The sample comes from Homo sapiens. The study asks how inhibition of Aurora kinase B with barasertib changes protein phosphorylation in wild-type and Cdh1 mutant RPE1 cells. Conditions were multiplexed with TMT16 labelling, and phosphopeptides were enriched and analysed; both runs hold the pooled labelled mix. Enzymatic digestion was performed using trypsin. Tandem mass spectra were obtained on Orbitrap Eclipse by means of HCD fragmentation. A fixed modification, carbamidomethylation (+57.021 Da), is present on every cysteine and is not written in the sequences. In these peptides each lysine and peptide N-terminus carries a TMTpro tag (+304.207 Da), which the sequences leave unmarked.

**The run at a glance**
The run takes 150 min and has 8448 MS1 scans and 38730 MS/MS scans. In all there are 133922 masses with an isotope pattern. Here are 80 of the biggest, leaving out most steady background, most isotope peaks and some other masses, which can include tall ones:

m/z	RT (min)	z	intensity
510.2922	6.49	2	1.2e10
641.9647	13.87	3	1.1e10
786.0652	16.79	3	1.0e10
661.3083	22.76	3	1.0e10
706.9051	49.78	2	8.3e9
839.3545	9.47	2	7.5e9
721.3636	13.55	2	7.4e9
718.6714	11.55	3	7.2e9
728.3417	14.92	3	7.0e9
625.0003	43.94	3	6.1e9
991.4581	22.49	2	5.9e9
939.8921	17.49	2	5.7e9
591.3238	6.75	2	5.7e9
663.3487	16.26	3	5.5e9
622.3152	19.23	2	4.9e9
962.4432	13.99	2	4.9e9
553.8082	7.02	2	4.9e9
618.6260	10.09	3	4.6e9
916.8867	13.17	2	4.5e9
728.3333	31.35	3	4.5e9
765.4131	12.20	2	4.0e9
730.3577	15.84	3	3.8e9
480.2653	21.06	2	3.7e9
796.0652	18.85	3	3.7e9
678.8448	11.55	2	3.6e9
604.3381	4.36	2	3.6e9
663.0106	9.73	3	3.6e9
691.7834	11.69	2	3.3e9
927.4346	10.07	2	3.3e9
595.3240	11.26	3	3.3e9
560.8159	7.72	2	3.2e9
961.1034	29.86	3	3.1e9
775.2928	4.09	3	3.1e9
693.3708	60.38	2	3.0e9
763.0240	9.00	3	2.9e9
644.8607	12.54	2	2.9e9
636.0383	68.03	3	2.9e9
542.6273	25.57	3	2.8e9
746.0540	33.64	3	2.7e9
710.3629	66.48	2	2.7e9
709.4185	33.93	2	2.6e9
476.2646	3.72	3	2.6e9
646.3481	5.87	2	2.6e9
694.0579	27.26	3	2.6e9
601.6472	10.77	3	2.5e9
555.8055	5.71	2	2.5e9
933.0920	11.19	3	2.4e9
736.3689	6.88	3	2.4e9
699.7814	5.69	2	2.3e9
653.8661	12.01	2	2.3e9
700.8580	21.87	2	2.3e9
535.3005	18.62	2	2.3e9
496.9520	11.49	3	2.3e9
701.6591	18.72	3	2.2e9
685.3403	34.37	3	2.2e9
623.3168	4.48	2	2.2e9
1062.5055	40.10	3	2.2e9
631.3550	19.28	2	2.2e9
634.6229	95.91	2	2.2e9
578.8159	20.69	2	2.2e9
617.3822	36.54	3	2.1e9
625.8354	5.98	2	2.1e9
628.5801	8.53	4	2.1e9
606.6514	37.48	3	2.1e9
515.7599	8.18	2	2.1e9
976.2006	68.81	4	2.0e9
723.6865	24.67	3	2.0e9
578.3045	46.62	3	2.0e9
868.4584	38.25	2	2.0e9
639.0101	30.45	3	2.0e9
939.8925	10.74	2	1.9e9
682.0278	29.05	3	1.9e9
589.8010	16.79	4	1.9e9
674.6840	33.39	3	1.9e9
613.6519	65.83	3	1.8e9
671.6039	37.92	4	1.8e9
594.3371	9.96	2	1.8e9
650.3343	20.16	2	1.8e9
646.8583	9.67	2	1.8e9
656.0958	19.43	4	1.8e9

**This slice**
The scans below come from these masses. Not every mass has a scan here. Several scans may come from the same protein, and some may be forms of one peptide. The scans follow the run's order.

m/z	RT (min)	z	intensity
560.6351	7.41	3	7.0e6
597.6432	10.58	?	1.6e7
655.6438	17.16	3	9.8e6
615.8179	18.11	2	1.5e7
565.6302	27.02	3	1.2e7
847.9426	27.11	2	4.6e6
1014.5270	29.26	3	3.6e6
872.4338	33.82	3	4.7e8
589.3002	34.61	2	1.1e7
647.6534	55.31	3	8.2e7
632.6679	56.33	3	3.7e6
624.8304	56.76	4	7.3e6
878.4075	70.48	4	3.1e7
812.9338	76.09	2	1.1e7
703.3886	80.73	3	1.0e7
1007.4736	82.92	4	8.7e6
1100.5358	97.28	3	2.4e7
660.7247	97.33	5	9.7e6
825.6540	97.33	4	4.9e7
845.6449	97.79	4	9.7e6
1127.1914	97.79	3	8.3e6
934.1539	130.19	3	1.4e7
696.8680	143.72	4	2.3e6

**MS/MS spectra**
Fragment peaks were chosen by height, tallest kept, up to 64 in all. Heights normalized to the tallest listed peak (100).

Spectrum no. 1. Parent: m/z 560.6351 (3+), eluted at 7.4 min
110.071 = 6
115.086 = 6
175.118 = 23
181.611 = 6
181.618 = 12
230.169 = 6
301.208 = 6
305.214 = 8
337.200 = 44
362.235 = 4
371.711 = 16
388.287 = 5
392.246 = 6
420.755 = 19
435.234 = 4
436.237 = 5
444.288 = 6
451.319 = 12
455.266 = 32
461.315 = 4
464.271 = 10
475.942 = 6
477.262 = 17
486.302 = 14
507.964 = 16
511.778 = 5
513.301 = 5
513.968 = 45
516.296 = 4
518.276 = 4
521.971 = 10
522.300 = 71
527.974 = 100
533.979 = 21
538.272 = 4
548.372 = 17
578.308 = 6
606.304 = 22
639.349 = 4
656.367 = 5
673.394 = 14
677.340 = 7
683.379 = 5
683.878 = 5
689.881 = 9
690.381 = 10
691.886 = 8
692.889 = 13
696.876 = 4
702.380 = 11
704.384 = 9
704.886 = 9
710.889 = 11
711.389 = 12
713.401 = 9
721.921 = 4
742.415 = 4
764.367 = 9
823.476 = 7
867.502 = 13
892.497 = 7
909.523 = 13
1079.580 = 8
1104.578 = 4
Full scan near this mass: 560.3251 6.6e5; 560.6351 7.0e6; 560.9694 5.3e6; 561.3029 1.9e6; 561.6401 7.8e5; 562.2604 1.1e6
Plausible peptides:
* RPDS(ph)PTRPTLR 99%
From: [F-actin]-monooxygenase MICAL3 (MICAL3, Q7RTP6)
Explained peaks: 527.974 prec-H3PO4³⁺, 337.200 b3²⁺, 455.266 y8-H3PO4²⁺, 175.118 y1, 420.755 y7²⁺, 371.711 b4-H3PO4²⁺, 486.302 y4, 673.394 b3, 909.523 y8-H3PO4, 305.214 intact tag, 823.476 y7-NH3, 656.367 b3-NH3, 461.315 b1, 742.415 b4-H3PO4

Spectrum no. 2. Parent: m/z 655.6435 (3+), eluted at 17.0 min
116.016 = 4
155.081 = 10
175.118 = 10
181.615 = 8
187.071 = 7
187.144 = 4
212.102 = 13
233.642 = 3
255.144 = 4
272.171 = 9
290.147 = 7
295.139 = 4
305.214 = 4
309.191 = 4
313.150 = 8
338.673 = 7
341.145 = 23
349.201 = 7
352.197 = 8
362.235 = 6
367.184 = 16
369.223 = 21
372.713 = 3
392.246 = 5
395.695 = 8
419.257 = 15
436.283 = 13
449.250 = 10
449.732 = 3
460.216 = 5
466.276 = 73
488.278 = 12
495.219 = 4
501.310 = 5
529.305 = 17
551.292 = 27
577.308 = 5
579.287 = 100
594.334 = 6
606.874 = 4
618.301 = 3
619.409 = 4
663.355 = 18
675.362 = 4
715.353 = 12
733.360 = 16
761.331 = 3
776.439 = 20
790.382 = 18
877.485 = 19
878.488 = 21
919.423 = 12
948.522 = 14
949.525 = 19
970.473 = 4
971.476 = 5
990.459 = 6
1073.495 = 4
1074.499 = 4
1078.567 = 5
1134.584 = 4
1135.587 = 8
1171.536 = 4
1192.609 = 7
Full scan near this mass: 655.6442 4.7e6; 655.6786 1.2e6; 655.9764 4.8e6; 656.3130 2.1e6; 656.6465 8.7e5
Plausible peptides:
* GGCPGGEATLS(ph)QPPPR 99%
From: Transcription factor BTF3 (BTF3, P20290)
Explained peaks: 579.287 b3, 466.276 y4, 551.292 a3, 341.145 internal-PGGE, 878.488 y8-H3PO4 isotope, 369.223 y3, 776.439 y7-H3PO4, 877.485 y8-H3PO4, 663.355 y6-H3PO4, 790.382 b6, 733.360 b5, 419.257 b2, 948.522 y9-H3PO4, 212.102 internal-PGG, 919.423 b7, 715.353 b5-H2O, 449.250 y4-NH3, 175.118 y1, 155.081 internal-PG, 272.171 y2, 352.197 y3-NH3, 187.071 internal-GE, 362.235 b1, 594.334 y5, 990.459 b8, 577.308 y5-NH3, 1134.584 y11-H3PO4, 1074.499 b9-H2O isotope, 1073.495 b9-H2O, 305.214 intact tag, 255.144 y2-NH3, 233.642 y4²⁺, 761.331 y6

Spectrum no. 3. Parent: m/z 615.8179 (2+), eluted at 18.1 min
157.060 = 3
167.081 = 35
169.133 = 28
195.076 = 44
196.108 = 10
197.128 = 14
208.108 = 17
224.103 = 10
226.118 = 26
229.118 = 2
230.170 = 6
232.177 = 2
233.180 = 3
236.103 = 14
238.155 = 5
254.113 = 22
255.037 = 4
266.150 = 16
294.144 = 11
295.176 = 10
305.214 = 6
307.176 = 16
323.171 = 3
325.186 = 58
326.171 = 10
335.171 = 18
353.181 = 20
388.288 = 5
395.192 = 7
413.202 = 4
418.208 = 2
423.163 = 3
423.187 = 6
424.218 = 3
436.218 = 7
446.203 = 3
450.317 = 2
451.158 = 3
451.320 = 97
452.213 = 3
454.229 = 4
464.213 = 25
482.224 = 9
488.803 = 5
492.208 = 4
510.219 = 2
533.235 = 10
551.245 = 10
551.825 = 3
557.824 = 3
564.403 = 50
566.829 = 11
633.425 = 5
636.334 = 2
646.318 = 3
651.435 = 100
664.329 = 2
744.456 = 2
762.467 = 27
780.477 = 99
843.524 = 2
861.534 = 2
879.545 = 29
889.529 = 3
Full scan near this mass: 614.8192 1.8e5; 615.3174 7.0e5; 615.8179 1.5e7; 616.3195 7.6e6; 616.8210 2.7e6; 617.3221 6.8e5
Plausible peptides:
* DFLSSSDR 90%
From: Protein RD3-like (RD3L, P0DJH9)
Explained peaks: 464.213 y4, 533.235 y5-H2O, 551.245 y5, 305.214 intact tag, 446.203 y4-H2O, 646.318 y6-H2O, 664.329 y6

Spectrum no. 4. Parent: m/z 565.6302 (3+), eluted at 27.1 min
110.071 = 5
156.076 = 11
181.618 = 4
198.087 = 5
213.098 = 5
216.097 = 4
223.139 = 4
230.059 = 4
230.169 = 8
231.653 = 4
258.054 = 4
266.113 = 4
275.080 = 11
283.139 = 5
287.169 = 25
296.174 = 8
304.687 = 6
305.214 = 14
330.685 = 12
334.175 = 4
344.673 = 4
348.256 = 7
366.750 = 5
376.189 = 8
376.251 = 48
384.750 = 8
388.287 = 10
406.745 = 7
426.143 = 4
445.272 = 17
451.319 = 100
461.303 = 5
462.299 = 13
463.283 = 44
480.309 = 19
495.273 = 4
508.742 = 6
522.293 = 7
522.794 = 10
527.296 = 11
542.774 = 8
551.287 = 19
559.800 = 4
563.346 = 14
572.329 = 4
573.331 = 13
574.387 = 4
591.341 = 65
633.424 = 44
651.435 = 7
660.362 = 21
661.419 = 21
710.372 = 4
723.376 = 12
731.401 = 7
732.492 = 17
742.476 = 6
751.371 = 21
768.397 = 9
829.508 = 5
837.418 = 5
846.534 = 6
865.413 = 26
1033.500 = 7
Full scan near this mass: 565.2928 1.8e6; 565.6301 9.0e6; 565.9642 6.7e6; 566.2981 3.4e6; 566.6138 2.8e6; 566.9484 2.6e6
Plausible peptides:
* ASQCNVS(ph)LK 99%
From: CTD small phosphatase-like protein (CTDSPL, O15194)
Explained peaks: 451.319 y1, 591.341 b3, 376.251 b1, 633.424 y3-H3PO4, 463.283 b2, 865.413 b5, 751.371 b4, 732.492 y4-H3PO4, 445.272 b2-H2O, 305.214 intact tag, 563.346 a3, 573.331 b3-H2O, 723.376 a4, 275.080 internal-CN, 731.401 y3, 348.256 a1, 1033.500 b7-H3PO4, 846.534 y5-H3PO4, 198.087 internal-SQ-H2O, 837.418 a5, 366.750 y4-H3PO4²⁺, 216.097 internal-SQ

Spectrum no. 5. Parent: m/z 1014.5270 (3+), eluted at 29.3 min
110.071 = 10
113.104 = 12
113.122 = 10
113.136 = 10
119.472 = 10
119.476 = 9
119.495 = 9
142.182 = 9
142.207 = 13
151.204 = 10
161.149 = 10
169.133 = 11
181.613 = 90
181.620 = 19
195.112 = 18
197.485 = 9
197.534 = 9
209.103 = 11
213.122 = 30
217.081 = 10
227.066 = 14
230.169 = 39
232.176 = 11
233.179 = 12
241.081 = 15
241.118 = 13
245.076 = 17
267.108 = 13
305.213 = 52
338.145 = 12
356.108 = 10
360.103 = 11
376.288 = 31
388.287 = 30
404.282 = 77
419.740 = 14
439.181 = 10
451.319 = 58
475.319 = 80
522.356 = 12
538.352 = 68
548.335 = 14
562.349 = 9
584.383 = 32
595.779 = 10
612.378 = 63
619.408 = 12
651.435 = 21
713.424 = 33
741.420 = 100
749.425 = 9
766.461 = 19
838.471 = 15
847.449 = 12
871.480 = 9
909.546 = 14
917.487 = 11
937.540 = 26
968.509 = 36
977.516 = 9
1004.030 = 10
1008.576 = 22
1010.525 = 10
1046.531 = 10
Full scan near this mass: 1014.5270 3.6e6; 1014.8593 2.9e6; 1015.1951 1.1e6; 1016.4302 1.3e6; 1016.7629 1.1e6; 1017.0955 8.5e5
Plausible peptides:
* VAHEPVAPPEDKESES(ph)EAK 55%
* VAHEPVAPPEDKES(ph)ESEAK 45%
From: Phosphatidate cytidylyltransferase 2 (CDS2, O95674)
Explained peaks, taking the likeliest candidate: 741.420 b4, 475.319 b2, 404.282 b1, 612.378 b3, 451.319 y1, 305.213 intact tag, 968.509 y12-H3PO4²⁺, 713.424 a4, 584.383 a3, 376.288 a1, 937.540 b6, 1008.576 b7, 195.112 internal-PP, 245.076 internal-ED, 838.471 b5, 227.066 internal-ED-H2O, 548.335 internal-DK, 419.740 b5²⁺, 909.546 a6, 267.108 internal-HE, 522.356 y2, 338.145 internal-AHE, 209.103 internal-AH, 217.081 internal-ES, 1004.030 y13-H3PO4²⁺, 110.071 immonium H, 439.181 internal-PPED, 871.480 internal-PPEDK, 562.349 internal-KE, 749.425 y8-H3PO4²⁺

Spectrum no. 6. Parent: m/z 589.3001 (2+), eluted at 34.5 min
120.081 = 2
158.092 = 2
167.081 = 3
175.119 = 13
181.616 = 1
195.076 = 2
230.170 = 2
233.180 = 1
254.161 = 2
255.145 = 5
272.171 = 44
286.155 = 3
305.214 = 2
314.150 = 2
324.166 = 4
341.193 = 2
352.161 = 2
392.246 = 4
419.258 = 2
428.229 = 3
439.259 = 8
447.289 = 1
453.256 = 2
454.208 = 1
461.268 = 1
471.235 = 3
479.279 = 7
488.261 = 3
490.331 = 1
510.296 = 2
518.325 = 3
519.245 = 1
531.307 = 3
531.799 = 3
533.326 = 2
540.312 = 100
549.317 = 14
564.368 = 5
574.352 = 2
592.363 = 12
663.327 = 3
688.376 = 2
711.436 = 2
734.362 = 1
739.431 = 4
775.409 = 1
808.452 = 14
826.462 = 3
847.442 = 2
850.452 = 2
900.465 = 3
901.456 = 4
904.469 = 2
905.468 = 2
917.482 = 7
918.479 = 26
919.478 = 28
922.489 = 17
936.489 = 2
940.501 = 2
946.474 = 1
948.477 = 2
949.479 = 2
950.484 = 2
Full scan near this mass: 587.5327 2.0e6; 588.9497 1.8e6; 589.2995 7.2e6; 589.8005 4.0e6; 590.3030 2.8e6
Plausible peptides:
* SSLFS(ph)PR 99%
From: [F-actin]-monooxygenase MICAL3 (MICAL3, Q7RTP6)
Explained peaks: 540.312 prec-H3PO4²⁺, 272.171 y2, 808.452 b5-H3PO4, 175.119 y1, 592.363 b3, 479.279 b2, 255.145 y2-NH3, 564.368 a3, 739.431 b4, 392.246 b1, 488.261 y4-H3PO4, 305.214 intact tag, 341.193 y3-H3PO4, 254.161 y2-H2O, 120.081 immonium F, 574.352 b3-H2O, 688.376 y6-H3PO4, 158.092 y1-NH3, 711.436 a4, 461.268 b2-H2O

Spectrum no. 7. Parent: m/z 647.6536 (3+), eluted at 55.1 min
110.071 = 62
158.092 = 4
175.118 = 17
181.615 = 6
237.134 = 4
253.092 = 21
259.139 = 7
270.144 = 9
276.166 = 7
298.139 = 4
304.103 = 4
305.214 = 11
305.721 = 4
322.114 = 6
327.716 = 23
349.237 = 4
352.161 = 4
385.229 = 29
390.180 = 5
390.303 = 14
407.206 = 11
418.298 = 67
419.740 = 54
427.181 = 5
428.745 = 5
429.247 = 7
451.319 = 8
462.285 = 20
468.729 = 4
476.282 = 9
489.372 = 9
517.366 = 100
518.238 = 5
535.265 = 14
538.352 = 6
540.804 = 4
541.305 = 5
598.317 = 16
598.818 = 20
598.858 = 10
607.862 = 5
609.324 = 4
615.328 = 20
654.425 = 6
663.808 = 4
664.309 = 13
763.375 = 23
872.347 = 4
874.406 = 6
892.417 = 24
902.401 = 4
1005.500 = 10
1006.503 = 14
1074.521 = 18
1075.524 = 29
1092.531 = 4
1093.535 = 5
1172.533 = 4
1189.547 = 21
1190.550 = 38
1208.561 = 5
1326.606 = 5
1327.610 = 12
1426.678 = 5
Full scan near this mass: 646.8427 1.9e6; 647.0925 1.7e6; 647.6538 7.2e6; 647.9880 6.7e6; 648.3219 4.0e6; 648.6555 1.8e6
Plausible peptides:
* LVHDS(ph)LEDLQMTR 99%
From: Polyamine-transporting ATPase 13A3 (ATP13A3, Q9H7F0)
Explained peaks: 517.366 b2, 418.298 b1, 110.071 immonium H, 419.740 b5-H3PO4²⁺, 385.229 b4²⁺, 892.417 y7, 763.375 y6, 327.716 b3²⁺, 253.092 internal-HD, 1189.547 y10-H3PO4, 598.818 b8-H3PO4²⁺ isotope, 1074.521 y9-H3PO4, 175.118 y1, 598.317 b8-H3PO4²⁺, 390.303 a1, 535.265 y4, 305.214 intact tag, 407.206 y3, 1005.500 y8, 476.282 b6-H3PO4²⁺, 489.372 a2, 259.139 y2-NH3, 276.166 y2, 874.406 y7-H2O, 654.425 b3, 390.180 y3-NH3, 518.238 y4-NH3, 1326.606 y11-H3PO4, 468.729 b5²⁺, 237.134 internal-VH, 540.804 b7-H3PO4²⁺, 158.092 y1-NH3, 352.161 internal-VHD, 663.808 y11-H3PO4²⁺

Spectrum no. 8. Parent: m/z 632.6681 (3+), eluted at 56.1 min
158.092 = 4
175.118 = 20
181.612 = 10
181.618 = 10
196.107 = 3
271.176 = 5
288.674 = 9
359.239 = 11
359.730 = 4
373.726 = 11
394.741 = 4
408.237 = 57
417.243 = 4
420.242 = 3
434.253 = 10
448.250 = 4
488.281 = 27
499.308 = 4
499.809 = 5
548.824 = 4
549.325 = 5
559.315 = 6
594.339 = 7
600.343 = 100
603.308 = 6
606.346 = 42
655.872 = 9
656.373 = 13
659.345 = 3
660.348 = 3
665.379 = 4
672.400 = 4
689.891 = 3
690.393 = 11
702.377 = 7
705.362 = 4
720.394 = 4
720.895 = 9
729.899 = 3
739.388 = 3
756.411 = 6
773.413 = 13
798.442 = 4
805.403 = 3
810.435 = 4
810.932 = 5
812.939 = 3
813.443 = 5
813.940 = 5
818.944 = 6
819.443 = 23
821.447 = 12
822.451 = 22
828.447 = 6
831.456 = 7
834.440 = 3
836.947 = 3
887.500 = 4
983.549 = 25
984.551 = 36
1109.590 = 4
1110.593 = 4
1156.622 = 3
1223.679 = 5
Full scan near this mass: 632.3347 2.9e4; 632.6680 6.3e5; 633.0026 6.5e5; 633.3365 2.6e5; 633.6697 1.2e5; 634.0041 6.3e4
Plausible peptides:
* DRLGS(ph)PLAVDEALR 99%
From: [F-actin]-monooxygenase MICAL3 (MICAL3, Q7RTP6)
Explained peaks: 408.237 b5-H3PO4²⁺, 488.281 y4, 983.549 y9, 175.118 y1, 656.373 b10-H3PO4²⁺ isotope, 773.413 y7, 373.726 b4²⁺, 359.239 y3, 655.872 b10-H3PO4²⁺, 288.674 b2²⁺, 702.377 y6, 603.308 y5, 559.315 b2-NH3, 549.325 b8-H3PO4²⁺ isotope, 271.176 y2-NH3, 1110.593 y11-H3PO4 isotope, 1109.590 y11-H3PO4, 672.400 b3-NH3, 158.092 y1-NH3, 548.824 b8-H3PO4²⁺, 720.394 b11-H3PO4²⁺, 420.242 b1, 689.891 y13-H3PO4²⁺

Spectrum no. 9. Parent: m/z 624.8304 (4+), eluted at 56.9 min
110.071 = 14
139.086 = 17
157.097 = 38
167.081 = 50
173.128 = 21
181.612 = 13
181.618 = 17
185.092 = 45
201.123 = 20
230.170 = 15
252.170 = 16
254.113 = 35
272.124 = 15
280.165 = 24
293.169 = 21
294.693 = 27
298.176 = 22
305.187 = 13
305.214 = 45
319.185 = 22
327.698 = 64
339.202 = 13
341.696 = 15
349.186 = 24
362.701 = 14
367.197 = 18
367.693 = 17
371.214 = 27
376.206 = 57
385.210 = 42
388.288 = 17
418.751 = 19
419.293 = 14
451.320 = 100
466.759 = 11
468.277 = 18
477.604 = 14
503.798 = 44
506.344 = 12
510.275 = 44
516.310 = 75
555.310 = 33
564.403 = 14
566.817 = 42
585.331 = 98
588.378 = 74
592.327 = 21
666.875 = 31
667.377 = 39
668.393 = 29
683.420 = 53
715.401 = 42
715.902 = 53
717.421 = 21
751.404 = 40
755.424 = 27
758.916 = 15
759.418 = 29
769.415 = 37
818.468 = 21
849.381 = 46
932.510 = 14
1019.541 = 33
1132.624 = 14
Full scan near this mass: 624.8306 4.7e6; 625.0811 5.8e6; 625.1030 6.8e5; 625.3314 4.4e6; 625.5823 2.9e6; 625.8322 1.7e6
Plausible peptides: unknown

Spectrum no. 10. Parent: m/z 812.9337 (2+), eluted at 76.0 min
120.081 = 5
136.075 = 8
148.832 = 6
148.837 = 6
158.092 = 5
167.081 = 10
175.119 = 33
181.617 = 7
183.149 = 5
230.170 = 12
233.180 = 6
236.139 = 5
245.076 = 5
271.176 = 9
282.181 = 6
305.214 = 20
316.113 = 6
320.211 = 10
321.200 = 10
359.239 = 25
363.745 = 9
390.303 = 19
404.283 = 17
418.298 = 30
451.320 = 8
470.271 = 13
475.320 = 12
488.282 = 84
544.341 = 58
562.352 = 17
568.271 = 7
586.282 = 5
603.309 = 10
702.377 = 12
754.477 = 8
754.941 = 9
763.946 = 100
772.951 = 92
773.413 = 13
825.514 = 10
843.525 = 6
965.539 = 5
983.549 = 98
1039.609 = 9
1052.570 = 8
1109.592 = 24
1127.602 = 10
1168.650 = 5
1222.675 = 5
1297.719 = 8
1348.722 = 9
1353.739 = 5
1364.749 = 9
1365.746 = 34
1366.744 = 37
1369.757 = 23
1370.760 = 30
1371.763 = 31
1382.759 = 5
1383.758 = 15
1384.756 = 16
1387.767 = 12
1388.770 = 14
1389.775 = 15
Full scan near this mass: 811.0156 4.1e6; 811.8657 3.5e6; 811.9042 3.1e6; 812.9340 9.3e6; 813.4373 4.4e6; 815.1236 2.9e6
Against scan 8, this peptide measures about 271.13 Da lighter. The peaks in common include that scan's y1, y3, y4, y5, y6, y7 and y9.
Plausible peptides:
* LGS(ph)PLAVDEALR 99%
From: [F-actin]-monooxygenase MICAL3 (MICAL3, Q7RTP6)
Explained peaks: 763.946 prec-H3PO4²⁺, 983.549 y9, 488.282 y4, 544.341 b3-H3PO4, 175.119 y1, 418.298 b1, 359.239 y3, 1109.592 y11-H3PO4, 305.214 intact tag, 390.303 a1, 470.271 y4-H2O, 773.413 y7, 702.377 y6, 475.320 b2, 603.309 y5, 825.514 b6-H3PO4, 1039.609 b8-H3PO4, 271.176 y2-NH3, 1052.570 y10-H3PO4, 754.477 b5-H3PO4, 282.181 internal-PLA, 316.113 internal-DEA, 158.092 y1-NH3, 586.282 y5-NH3, 965.539 y9-H2O, 245.076 internal-DE, 1168.650 b9-H3PO4

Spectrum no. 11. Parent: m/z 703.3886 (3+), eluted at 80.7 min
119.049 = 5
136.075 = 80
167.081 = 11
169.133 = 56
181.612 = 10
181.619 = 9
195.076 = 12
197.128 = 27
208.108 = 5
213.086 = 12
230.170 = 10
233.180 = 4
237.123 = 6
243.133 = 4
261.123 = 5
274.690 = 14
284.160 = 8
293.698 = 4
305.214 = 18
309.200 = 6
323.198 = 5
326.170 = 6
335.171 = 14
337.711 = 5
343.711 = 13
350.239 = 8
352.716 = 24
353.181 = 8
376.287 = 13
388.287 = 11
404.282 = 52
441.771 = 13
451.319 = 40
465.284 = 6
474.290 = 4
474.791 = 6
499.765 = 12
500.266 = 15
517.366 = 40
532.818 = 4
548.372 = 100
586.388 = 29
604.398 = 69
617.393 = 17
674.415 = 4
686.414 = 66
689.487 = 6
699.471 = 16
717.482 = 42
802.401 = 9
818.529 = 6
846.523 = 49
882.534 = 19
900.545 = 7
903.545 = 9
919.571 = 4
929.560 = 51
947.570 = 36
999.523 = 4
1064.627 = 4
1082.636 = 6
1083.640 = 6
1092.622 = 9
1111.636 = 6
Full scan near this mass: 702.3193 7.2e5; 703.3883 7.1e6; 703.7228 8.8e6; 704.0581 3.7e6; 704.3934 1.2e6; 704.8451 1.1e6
Plausible peptides:
* VLSLETYPVSS(ph)PK 98%
From: Polyamine-transporting ATPase 13A3 (ATP13A3, Q9H7F0)
Explained peaks: 548.372 y2, 136.075 immonium Y, 604.398 b3, 169.133 internal-PV-CO, 404.282 b1, 929.560 b6-H2O, 846.523 b5, 717.482 b4, 517.366 b2, 451.319 y1, 947.570 b6, 586.388 b3-H2O, 197.128 internal-PV, 352.716 y4-H3PO4²⁺, 305.214 intact tag, 617.393 y3-H3PO4, 699.471 b4-H2O, 500.266 y6²⁺ isotope, 274.690 y2²⁺, 376.287 a1, 499.765 y6²⁺, 1092.622 b7-H2O, 802.401 y4, 284.160 internal-PVS, 900.545 y6-H3PO4, 689.487 a4, 309.200 y3-H3PO4²⁺, 818.529 a5, 261.123 internal-YP, 243.133 internal-LE, 919.571 a6

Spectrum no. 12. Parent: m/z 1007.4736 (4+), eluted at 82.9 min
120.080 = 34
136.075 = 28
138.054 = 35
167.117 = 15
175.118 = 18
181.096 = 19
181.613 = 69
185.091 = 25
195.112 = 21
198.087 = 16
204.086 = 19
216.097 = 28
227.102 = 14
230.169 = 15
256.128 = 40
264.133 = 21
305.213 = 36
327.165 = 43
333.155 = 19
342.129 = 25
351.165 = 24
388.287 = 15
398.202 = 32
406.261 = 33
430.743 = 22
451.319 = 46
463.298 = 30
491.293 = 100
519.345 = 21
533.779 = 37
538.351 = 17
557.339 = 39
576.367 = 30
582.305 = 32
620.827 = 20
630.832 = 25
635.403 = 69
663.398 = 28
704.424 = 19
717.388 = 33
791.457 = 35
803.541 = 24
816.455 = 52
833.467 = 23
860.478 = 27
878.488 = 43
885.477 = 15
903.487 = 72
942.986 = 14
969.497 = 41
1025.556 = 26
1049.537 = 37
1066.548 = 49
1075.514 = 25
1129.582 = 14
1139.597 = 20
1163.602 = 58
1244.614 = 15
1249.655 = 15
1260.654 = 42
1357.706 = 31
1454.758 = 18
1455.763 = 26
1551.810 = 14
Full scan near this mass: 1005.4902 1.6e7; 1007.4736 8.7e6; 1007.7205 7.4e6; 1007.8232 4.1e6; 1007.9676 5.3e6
Plausible peptides:
* TLGSQSFNTSDSAMLT(ph)PPSS(ph)PPPPPPPGEEPATLR via the M+2 peak 20%
* TLGSQSFNTSDS(ph)AMLTPPSS(ph)PPPPPPPGEEPATLR via the M+2 peak 15%
* TLGSQSFNTS(ph)DSAMLTPPSS(ph)PPPPPPPGEEPATLR via the M+2 peak 15%
* TLGSQSFNTSDS(ph)AMLT(ph)PPSSPPPPPPPGEEPATLR via the M+2 peak 10%
* other 40%
From: [F-actin]-monooxygenase MICAL3 (MICAL3, Q7RTP6), if the peptide is right
Explained peaks, taking the likeliest candidate: 635.403 a4, 1163.602 y11, 1066.548 y10, 878.488 b6, 1260.654 y12, 969.497 y9, 557.339 y5, 533.779 y10²⁺, 305.213 intact tag, 791.457 b5, 120.080 immonium F, 406.261 b1, 582.305 y11²⁺, 1357.706 y13, 576.367 b3, 663.398 b4, 860.478 b6-H2O, 1025.556 b7, 1455.763 y14 isotope, 630.832 y12²⁺, 519.345 b2, 1139.597 b8, 1454.758 y14, 175.118 y1, 1551.810 y15

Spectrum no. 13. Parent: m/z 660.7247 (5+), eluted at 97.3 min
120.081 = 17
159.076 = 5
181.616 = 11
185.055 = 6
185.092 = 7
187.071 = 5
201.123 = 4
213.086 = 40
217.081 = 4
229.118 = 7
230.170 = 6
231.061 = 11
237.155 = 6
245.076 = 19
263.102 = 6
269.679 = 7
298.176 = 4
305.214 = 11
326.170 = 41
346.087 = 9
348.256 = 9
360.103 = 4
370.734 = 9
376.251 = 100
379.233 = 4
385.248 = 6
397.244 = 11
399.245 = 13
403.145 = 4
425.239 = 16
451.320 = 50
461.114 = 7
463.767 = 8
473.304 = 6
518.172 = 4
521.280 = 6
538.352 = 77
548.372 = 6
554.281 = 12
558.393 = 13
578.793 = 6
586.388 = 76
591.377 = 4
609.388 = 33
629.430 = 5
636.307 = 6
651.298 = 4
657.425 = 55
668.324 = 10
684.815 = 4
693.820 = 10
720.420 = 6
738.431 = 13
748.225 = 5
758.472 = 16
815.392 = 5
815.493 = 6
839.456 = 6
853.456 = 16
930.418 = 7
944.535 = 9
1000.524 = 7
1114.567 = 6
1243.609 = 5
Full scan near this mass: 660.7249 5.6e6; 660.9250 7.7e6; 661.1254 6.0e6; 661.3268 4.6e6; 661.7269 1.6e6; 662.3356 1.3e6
Plausible peptides:
* APLATGEDDDDEVPDLVENFDEASK 99%
From: Transcription factor BTF3 (BTF3, P20290)
Explained peaks: 376.251 b1, 538.352 y2, 586.388 b3, 657.425 b4, 451.320 y1, 326.170 internal-EVP, 213.086 internal-PD, 609.388 y3, 245.076 internal-ED, 120.081 immonium F, 758.472 b5, 425.239 internal-VPDL, 853.456 y5, 558.393 a3, 738.431 y4, 554.281 internal-PDLVE, 305.214 intact tag, 231.061 internal-DD, 668.324 internal-PDLVEN, 944.535 b7, 346.087 internal-DDD, 348.256 a1, 229.118 internal-EV, 185.092 internal-PD-CO, 461.114 internal-DDDD, 269.679 y2²⁺, 1000.524 y6, 473.304 b2, 263.102 internal-FD, 720.420 y4-H2O, 1114.567 y7, 815.493 b6, 629.430 a4, 1243.609 y8, 159.076 internal-TG, 187.071 internal-GE, 591.377 y3-H2O, 360.103 internal-EDD, 201.123 internal-EV-CO, 403.145 internal-TGED, 217.081 internal-ED-CO

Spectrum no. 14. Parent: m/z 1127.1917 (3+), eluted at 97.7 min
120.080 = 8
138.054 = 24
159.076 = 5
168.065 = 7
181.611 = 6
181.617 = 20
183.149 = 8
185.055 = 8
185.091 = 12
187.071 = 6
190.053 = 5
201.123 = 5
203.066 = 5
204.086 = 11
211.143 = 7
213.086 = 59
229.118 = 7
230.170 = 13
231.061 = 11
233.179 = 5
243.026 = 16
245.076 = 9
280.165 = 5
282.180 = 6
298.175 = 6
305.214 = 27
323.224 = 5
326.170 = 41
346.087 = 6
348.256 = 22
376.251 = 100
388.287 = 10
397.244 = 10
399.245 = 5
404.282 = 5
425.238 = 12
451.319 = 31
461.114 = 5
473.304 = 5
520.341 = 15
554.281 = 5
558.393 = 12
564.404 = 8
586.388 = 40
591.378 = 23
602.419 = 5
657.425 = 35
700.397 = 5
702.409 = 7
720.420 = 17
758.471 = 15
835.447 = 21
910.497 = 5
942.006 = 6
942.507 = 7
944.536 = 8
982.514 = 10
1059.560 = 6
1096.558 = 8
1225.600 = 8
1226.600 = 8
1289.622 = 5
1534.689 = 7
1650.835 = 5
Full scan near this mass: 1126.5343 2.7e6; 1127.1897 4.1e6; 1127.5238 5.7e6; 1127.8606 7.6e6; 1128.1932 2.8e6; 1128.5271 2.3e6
Relative to scan 13, the neutral mass is about 79.97 Da heavier. Recurring here: that scan's b1, b2, b3, b4, b5, b7 and y1.
Plausible peptides:
* APLATGEDDDDEVPDLVENFDEAS(ph)K 99%
From: Transcription factor BTF3 (BTF3, P20290)
Explained peaks: 376.251 b1, 213.086 internal-PD, 326.170 internal-EVP, 586.388 b3, 657.425 b4, 451.319 y1, 305.214 intact tag, 591.378 y3-H3PO4, 348.256 a1, 835.447 y5-H3PO4, 720.420 y4-H3PO4, 758.471 b5, 520.341 y2-H3PO4, 185.091 internal-PD-CO, 558.393 a3, 425.238 internal-VPDL, 231.061 internal-DD, 982.514 y6-H3PO4, 245.076 internal-ED, 1226.600 y8-H3PO4 isotope, 944.536 b7, 120.080 immonium F, 183.149 internal-PL-CO, 1225.600 y8-H3PO4, 1096.558 y7-H3PO4, 229.118 internal-EV, 211.143 internal-PL, 346.087 internal-DDD, 187.071 internal-GE, 1059.560 b8, 282.180 internal-PLA, 203.066 internal-DD-CO, 159.076 internal-TG, 473.304 b2, 201.123 internal-EV-CO, 554.281 internal-PDLVE, 461.114 internal-DDDD, 1289.622 b10

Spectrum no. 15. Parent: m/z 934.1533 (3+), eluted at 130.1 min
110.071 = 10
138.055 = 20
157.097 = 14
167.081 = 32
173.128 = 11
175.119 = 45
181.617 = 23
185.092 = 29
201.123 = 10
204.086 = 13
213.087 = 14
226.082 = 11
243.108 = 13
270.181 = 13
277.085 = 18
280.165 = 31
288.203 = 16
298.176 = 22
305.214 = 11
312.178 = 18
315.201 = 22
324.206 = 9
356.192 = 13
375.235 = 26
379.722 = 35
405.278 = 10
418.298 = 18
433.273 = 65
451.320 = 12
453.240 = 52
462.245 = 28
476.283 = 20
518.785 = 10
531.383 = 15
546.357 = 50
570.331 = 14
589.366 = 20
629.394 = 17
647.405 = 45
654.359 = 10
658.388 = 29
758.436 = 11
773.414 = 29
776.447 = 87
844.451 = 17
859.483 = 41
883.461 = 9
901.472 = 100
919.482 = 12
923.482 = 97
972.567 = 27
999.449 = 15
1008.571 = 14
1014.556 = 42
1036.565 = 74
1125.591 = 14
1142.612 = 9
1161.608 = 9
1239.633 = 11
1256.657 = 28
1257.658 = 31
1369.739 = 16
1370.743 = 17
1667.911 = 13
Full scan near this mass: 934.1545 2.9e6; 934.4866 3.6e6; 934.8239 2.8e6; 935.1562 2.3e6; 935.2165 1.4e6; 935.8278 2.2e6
Plausible peptides:
* QLTEM(ox)LPSILNQLGADS(ph)LTSLR 99%
From: Transcription factor BTF3 (BTF3, P20290)
Explained peaks: 901.472 y9-H3PO4, 923.482 b5, 776.447 b4, 1036.565 b6, 433.273 b1, 546.357 b2, 175.119 y1, 647.405 b3, 1014.556 y10-H3PO4, 859.483 b5-CH4SO, 167.081 internal-PS-H2O, 280.165 internal-LPS-H2O, 1257.658 y12-H3PO4 isotope, 658.388 y6-H3PO4, 773.414 y7-H3PO4, 185.092 internal-PS, 1256.657 y12-H3PO4, 972.567 b6-CH4SO, 375.235 y3, 298.176 internal-LPS, 589.366 y5, 476.283 y4, 277.085 internal-EM(ox), 629.394 b3-H2O, 1370.743 y13-H3PO4 isotope, 844.451 y8-H3PO4, 288.203 y2, 1369.739 y13-H3PO4, 999.449 y9, 1008.571 a6, 157.097 internal-PS-CO, 356.192 internal-LNQ, 243.108 internal-NQ, 173.128 internal-SI-CO, 305.214 intact tag, 758.436 b4-H2O, 201.123 internal-SI, 405.278 a1, 1142.612 y11-H3PO4

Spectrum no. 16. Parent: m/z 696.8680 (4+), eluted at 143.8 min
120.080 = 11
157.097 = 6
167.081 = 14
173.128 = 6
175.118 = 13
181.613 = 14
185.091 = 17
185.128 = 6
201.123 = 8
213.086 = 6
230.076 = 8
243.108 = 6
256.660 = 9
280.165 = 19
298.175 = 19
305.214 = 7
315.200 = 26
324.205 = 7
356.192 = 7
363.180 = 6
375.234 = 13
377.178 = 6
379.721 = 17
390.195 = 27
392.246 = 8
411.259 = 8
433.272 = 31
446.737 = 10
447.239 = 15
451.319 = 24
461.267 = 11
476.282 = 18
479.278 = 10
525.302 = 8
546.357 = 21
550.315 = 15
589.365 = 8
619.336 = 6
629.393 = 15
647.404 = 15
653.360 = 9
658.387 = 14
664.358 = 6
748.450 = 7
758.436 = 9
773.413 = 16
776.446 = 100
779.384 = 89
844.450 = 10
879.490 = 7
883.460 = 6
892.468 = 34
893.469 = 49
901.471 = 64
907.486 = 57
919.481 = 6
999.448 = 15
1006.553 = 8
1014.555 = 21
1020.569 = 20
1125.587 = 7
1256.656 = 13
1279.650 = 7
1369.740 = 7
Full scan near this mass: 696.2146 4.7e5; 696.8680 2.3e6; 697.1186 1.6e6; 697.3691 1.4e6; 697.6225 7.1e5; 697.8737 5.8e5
Relative to scan 15, the neutral mass is about 16.00 Da lighter. Shared peaks include that scan's b2, b3, b4, y1, y3, y4, y5 and y9. Shifted by that mass: that scan's b5 to 907.486, b6 to 1020.569.
Plausible peptides:
* QLTEMLPSILNQLGADS(ph)LTSLR 99%
From: Transcription factor BTF3 (BTF3, P20290)
Explained peaks: 776.446 b4, 901.471 y9-H3PO4, 907.486 b5, 433.272 b1, 546.357 b2, 1014.555 y10-H3PO4, 1020.569 b6, 280.165 internal-LPS-H2O, 298.175 internal-LPS, 476.282 y4, 185.091 internal-PS, 773.413 y7-H3PO4, 647.404 b3, 629.393 b3-H2O, 999.448 y9, 167.081 internal-PS-H2O, 658.387 y6-H3PO4, 375.234 y3, 175.118 y1, 1256.656 y12-H3PO4, 844.450 y8-H3PO4, 653.360 internal-PSILNQ, 758.436 b4-H2O, 589.365 y5, 525.302 internal-PSILN, 201.123 internal-SI, 411.259 internal-LPSI, 748.450 a4, 305.214 intact tag, 1369.740 y13-H3PO4, 356.192 internal-LNQ, 879.490 a5, 173.128 internal-SI-CO, 157.097 internal-PS-CO, 243.108 internal-NQ

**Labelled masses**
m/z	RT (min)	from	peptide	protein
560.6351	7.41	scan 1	RPDS(ph)PTRPTLR	MICAL3
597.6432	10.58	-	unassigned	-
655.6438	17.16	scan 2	GGCPGGEATLS(ph)QPPPR	BTF3
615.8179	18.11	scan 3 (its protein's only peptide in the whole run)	DFLSSSDR	RD3L (rests on one peptide)
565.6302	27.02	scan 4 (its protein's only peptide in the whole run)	ASQCNVS(ph)LK	CTDSPL (rests on one peptide)
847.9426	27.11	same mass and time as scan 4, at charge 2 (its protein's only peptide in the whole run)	ASQCNVS(ph)LK	CTDSPL (rests on one peptide)
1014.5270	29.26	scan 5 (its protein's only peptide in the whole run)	VAHEPVAPPEDKESES(ph)EAK (site uncertain)	CDS2 (rests on one peptide)
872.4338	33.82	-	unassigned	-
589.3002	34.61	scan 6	SSLFS(ph)PR	MICAL3
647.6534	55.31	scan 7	LVHDS(ph)LEDLQMTR	ATP13A3
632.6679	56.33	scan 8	DRLGS(ph)PLAVDEALR	MICAL3
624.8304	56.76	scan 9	unassigned	-
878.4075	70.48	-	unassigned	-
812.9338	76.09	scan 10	LGS(ph)PLAVDEALR	MICAL3
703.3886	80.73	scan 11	VLSLETYPVSS(ph)PK	ATP13A3
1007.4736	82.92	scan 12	TLGSQSFNTSDSAMLT(ph)PPSS(ph)PPPPPPPGEEPATLR via the M+2 peak (only a guess)	MICAL3, if the peptide is right
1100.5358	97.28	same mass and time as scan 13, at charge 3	APLATGEDDDDEVPDLVENFDEASK	BTF3
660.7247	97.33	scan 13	APLATGEDDDDEVPDLVENFDEASK	BTF3
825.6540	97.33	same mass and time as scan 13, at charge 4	APLATGEDDDDEVPDLVENFDEASK	BTF3
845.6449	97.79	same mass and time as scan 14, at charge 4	APLATGEDDDDEVPDLVENFDEAS(ph)K	BTF3
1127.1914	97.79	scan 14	APLATGEDDDDEVPDLVENFDEAS(ph)K	BTF3
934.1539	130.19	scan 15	QLTEM(ox)LPSILNQLGADS(ph)LTSLR	BTF3
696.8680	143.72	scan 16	QLTEMLPSILNQLGADS(ph)LTSLR	BTF3

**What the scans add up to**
- Scans 1, 6, 8 and 10: 4 peptides of [F-actin]-monooxygenase MICAL3 (MICAL3, Q7RTP6). These scans cover residues 1306-1319, 1646-1656 and 1700-1706 of its 2002 residues. Scan 12 may belong here too.
- Scans 2, 13, 14, 15 and 16: 3 peptides of Transcription factor BTF3 (BTF3, P20290). These scans cover residues 20-35, 142-163 and 178-202 of its 206 residues.
- Scans 7 and 11: 2 peptides of Polyamine-transporting ATPase 13A3 (ATP13A3, Q9H7F0). These scans cover residues 88-100 and 813-825 of its 1226 residues.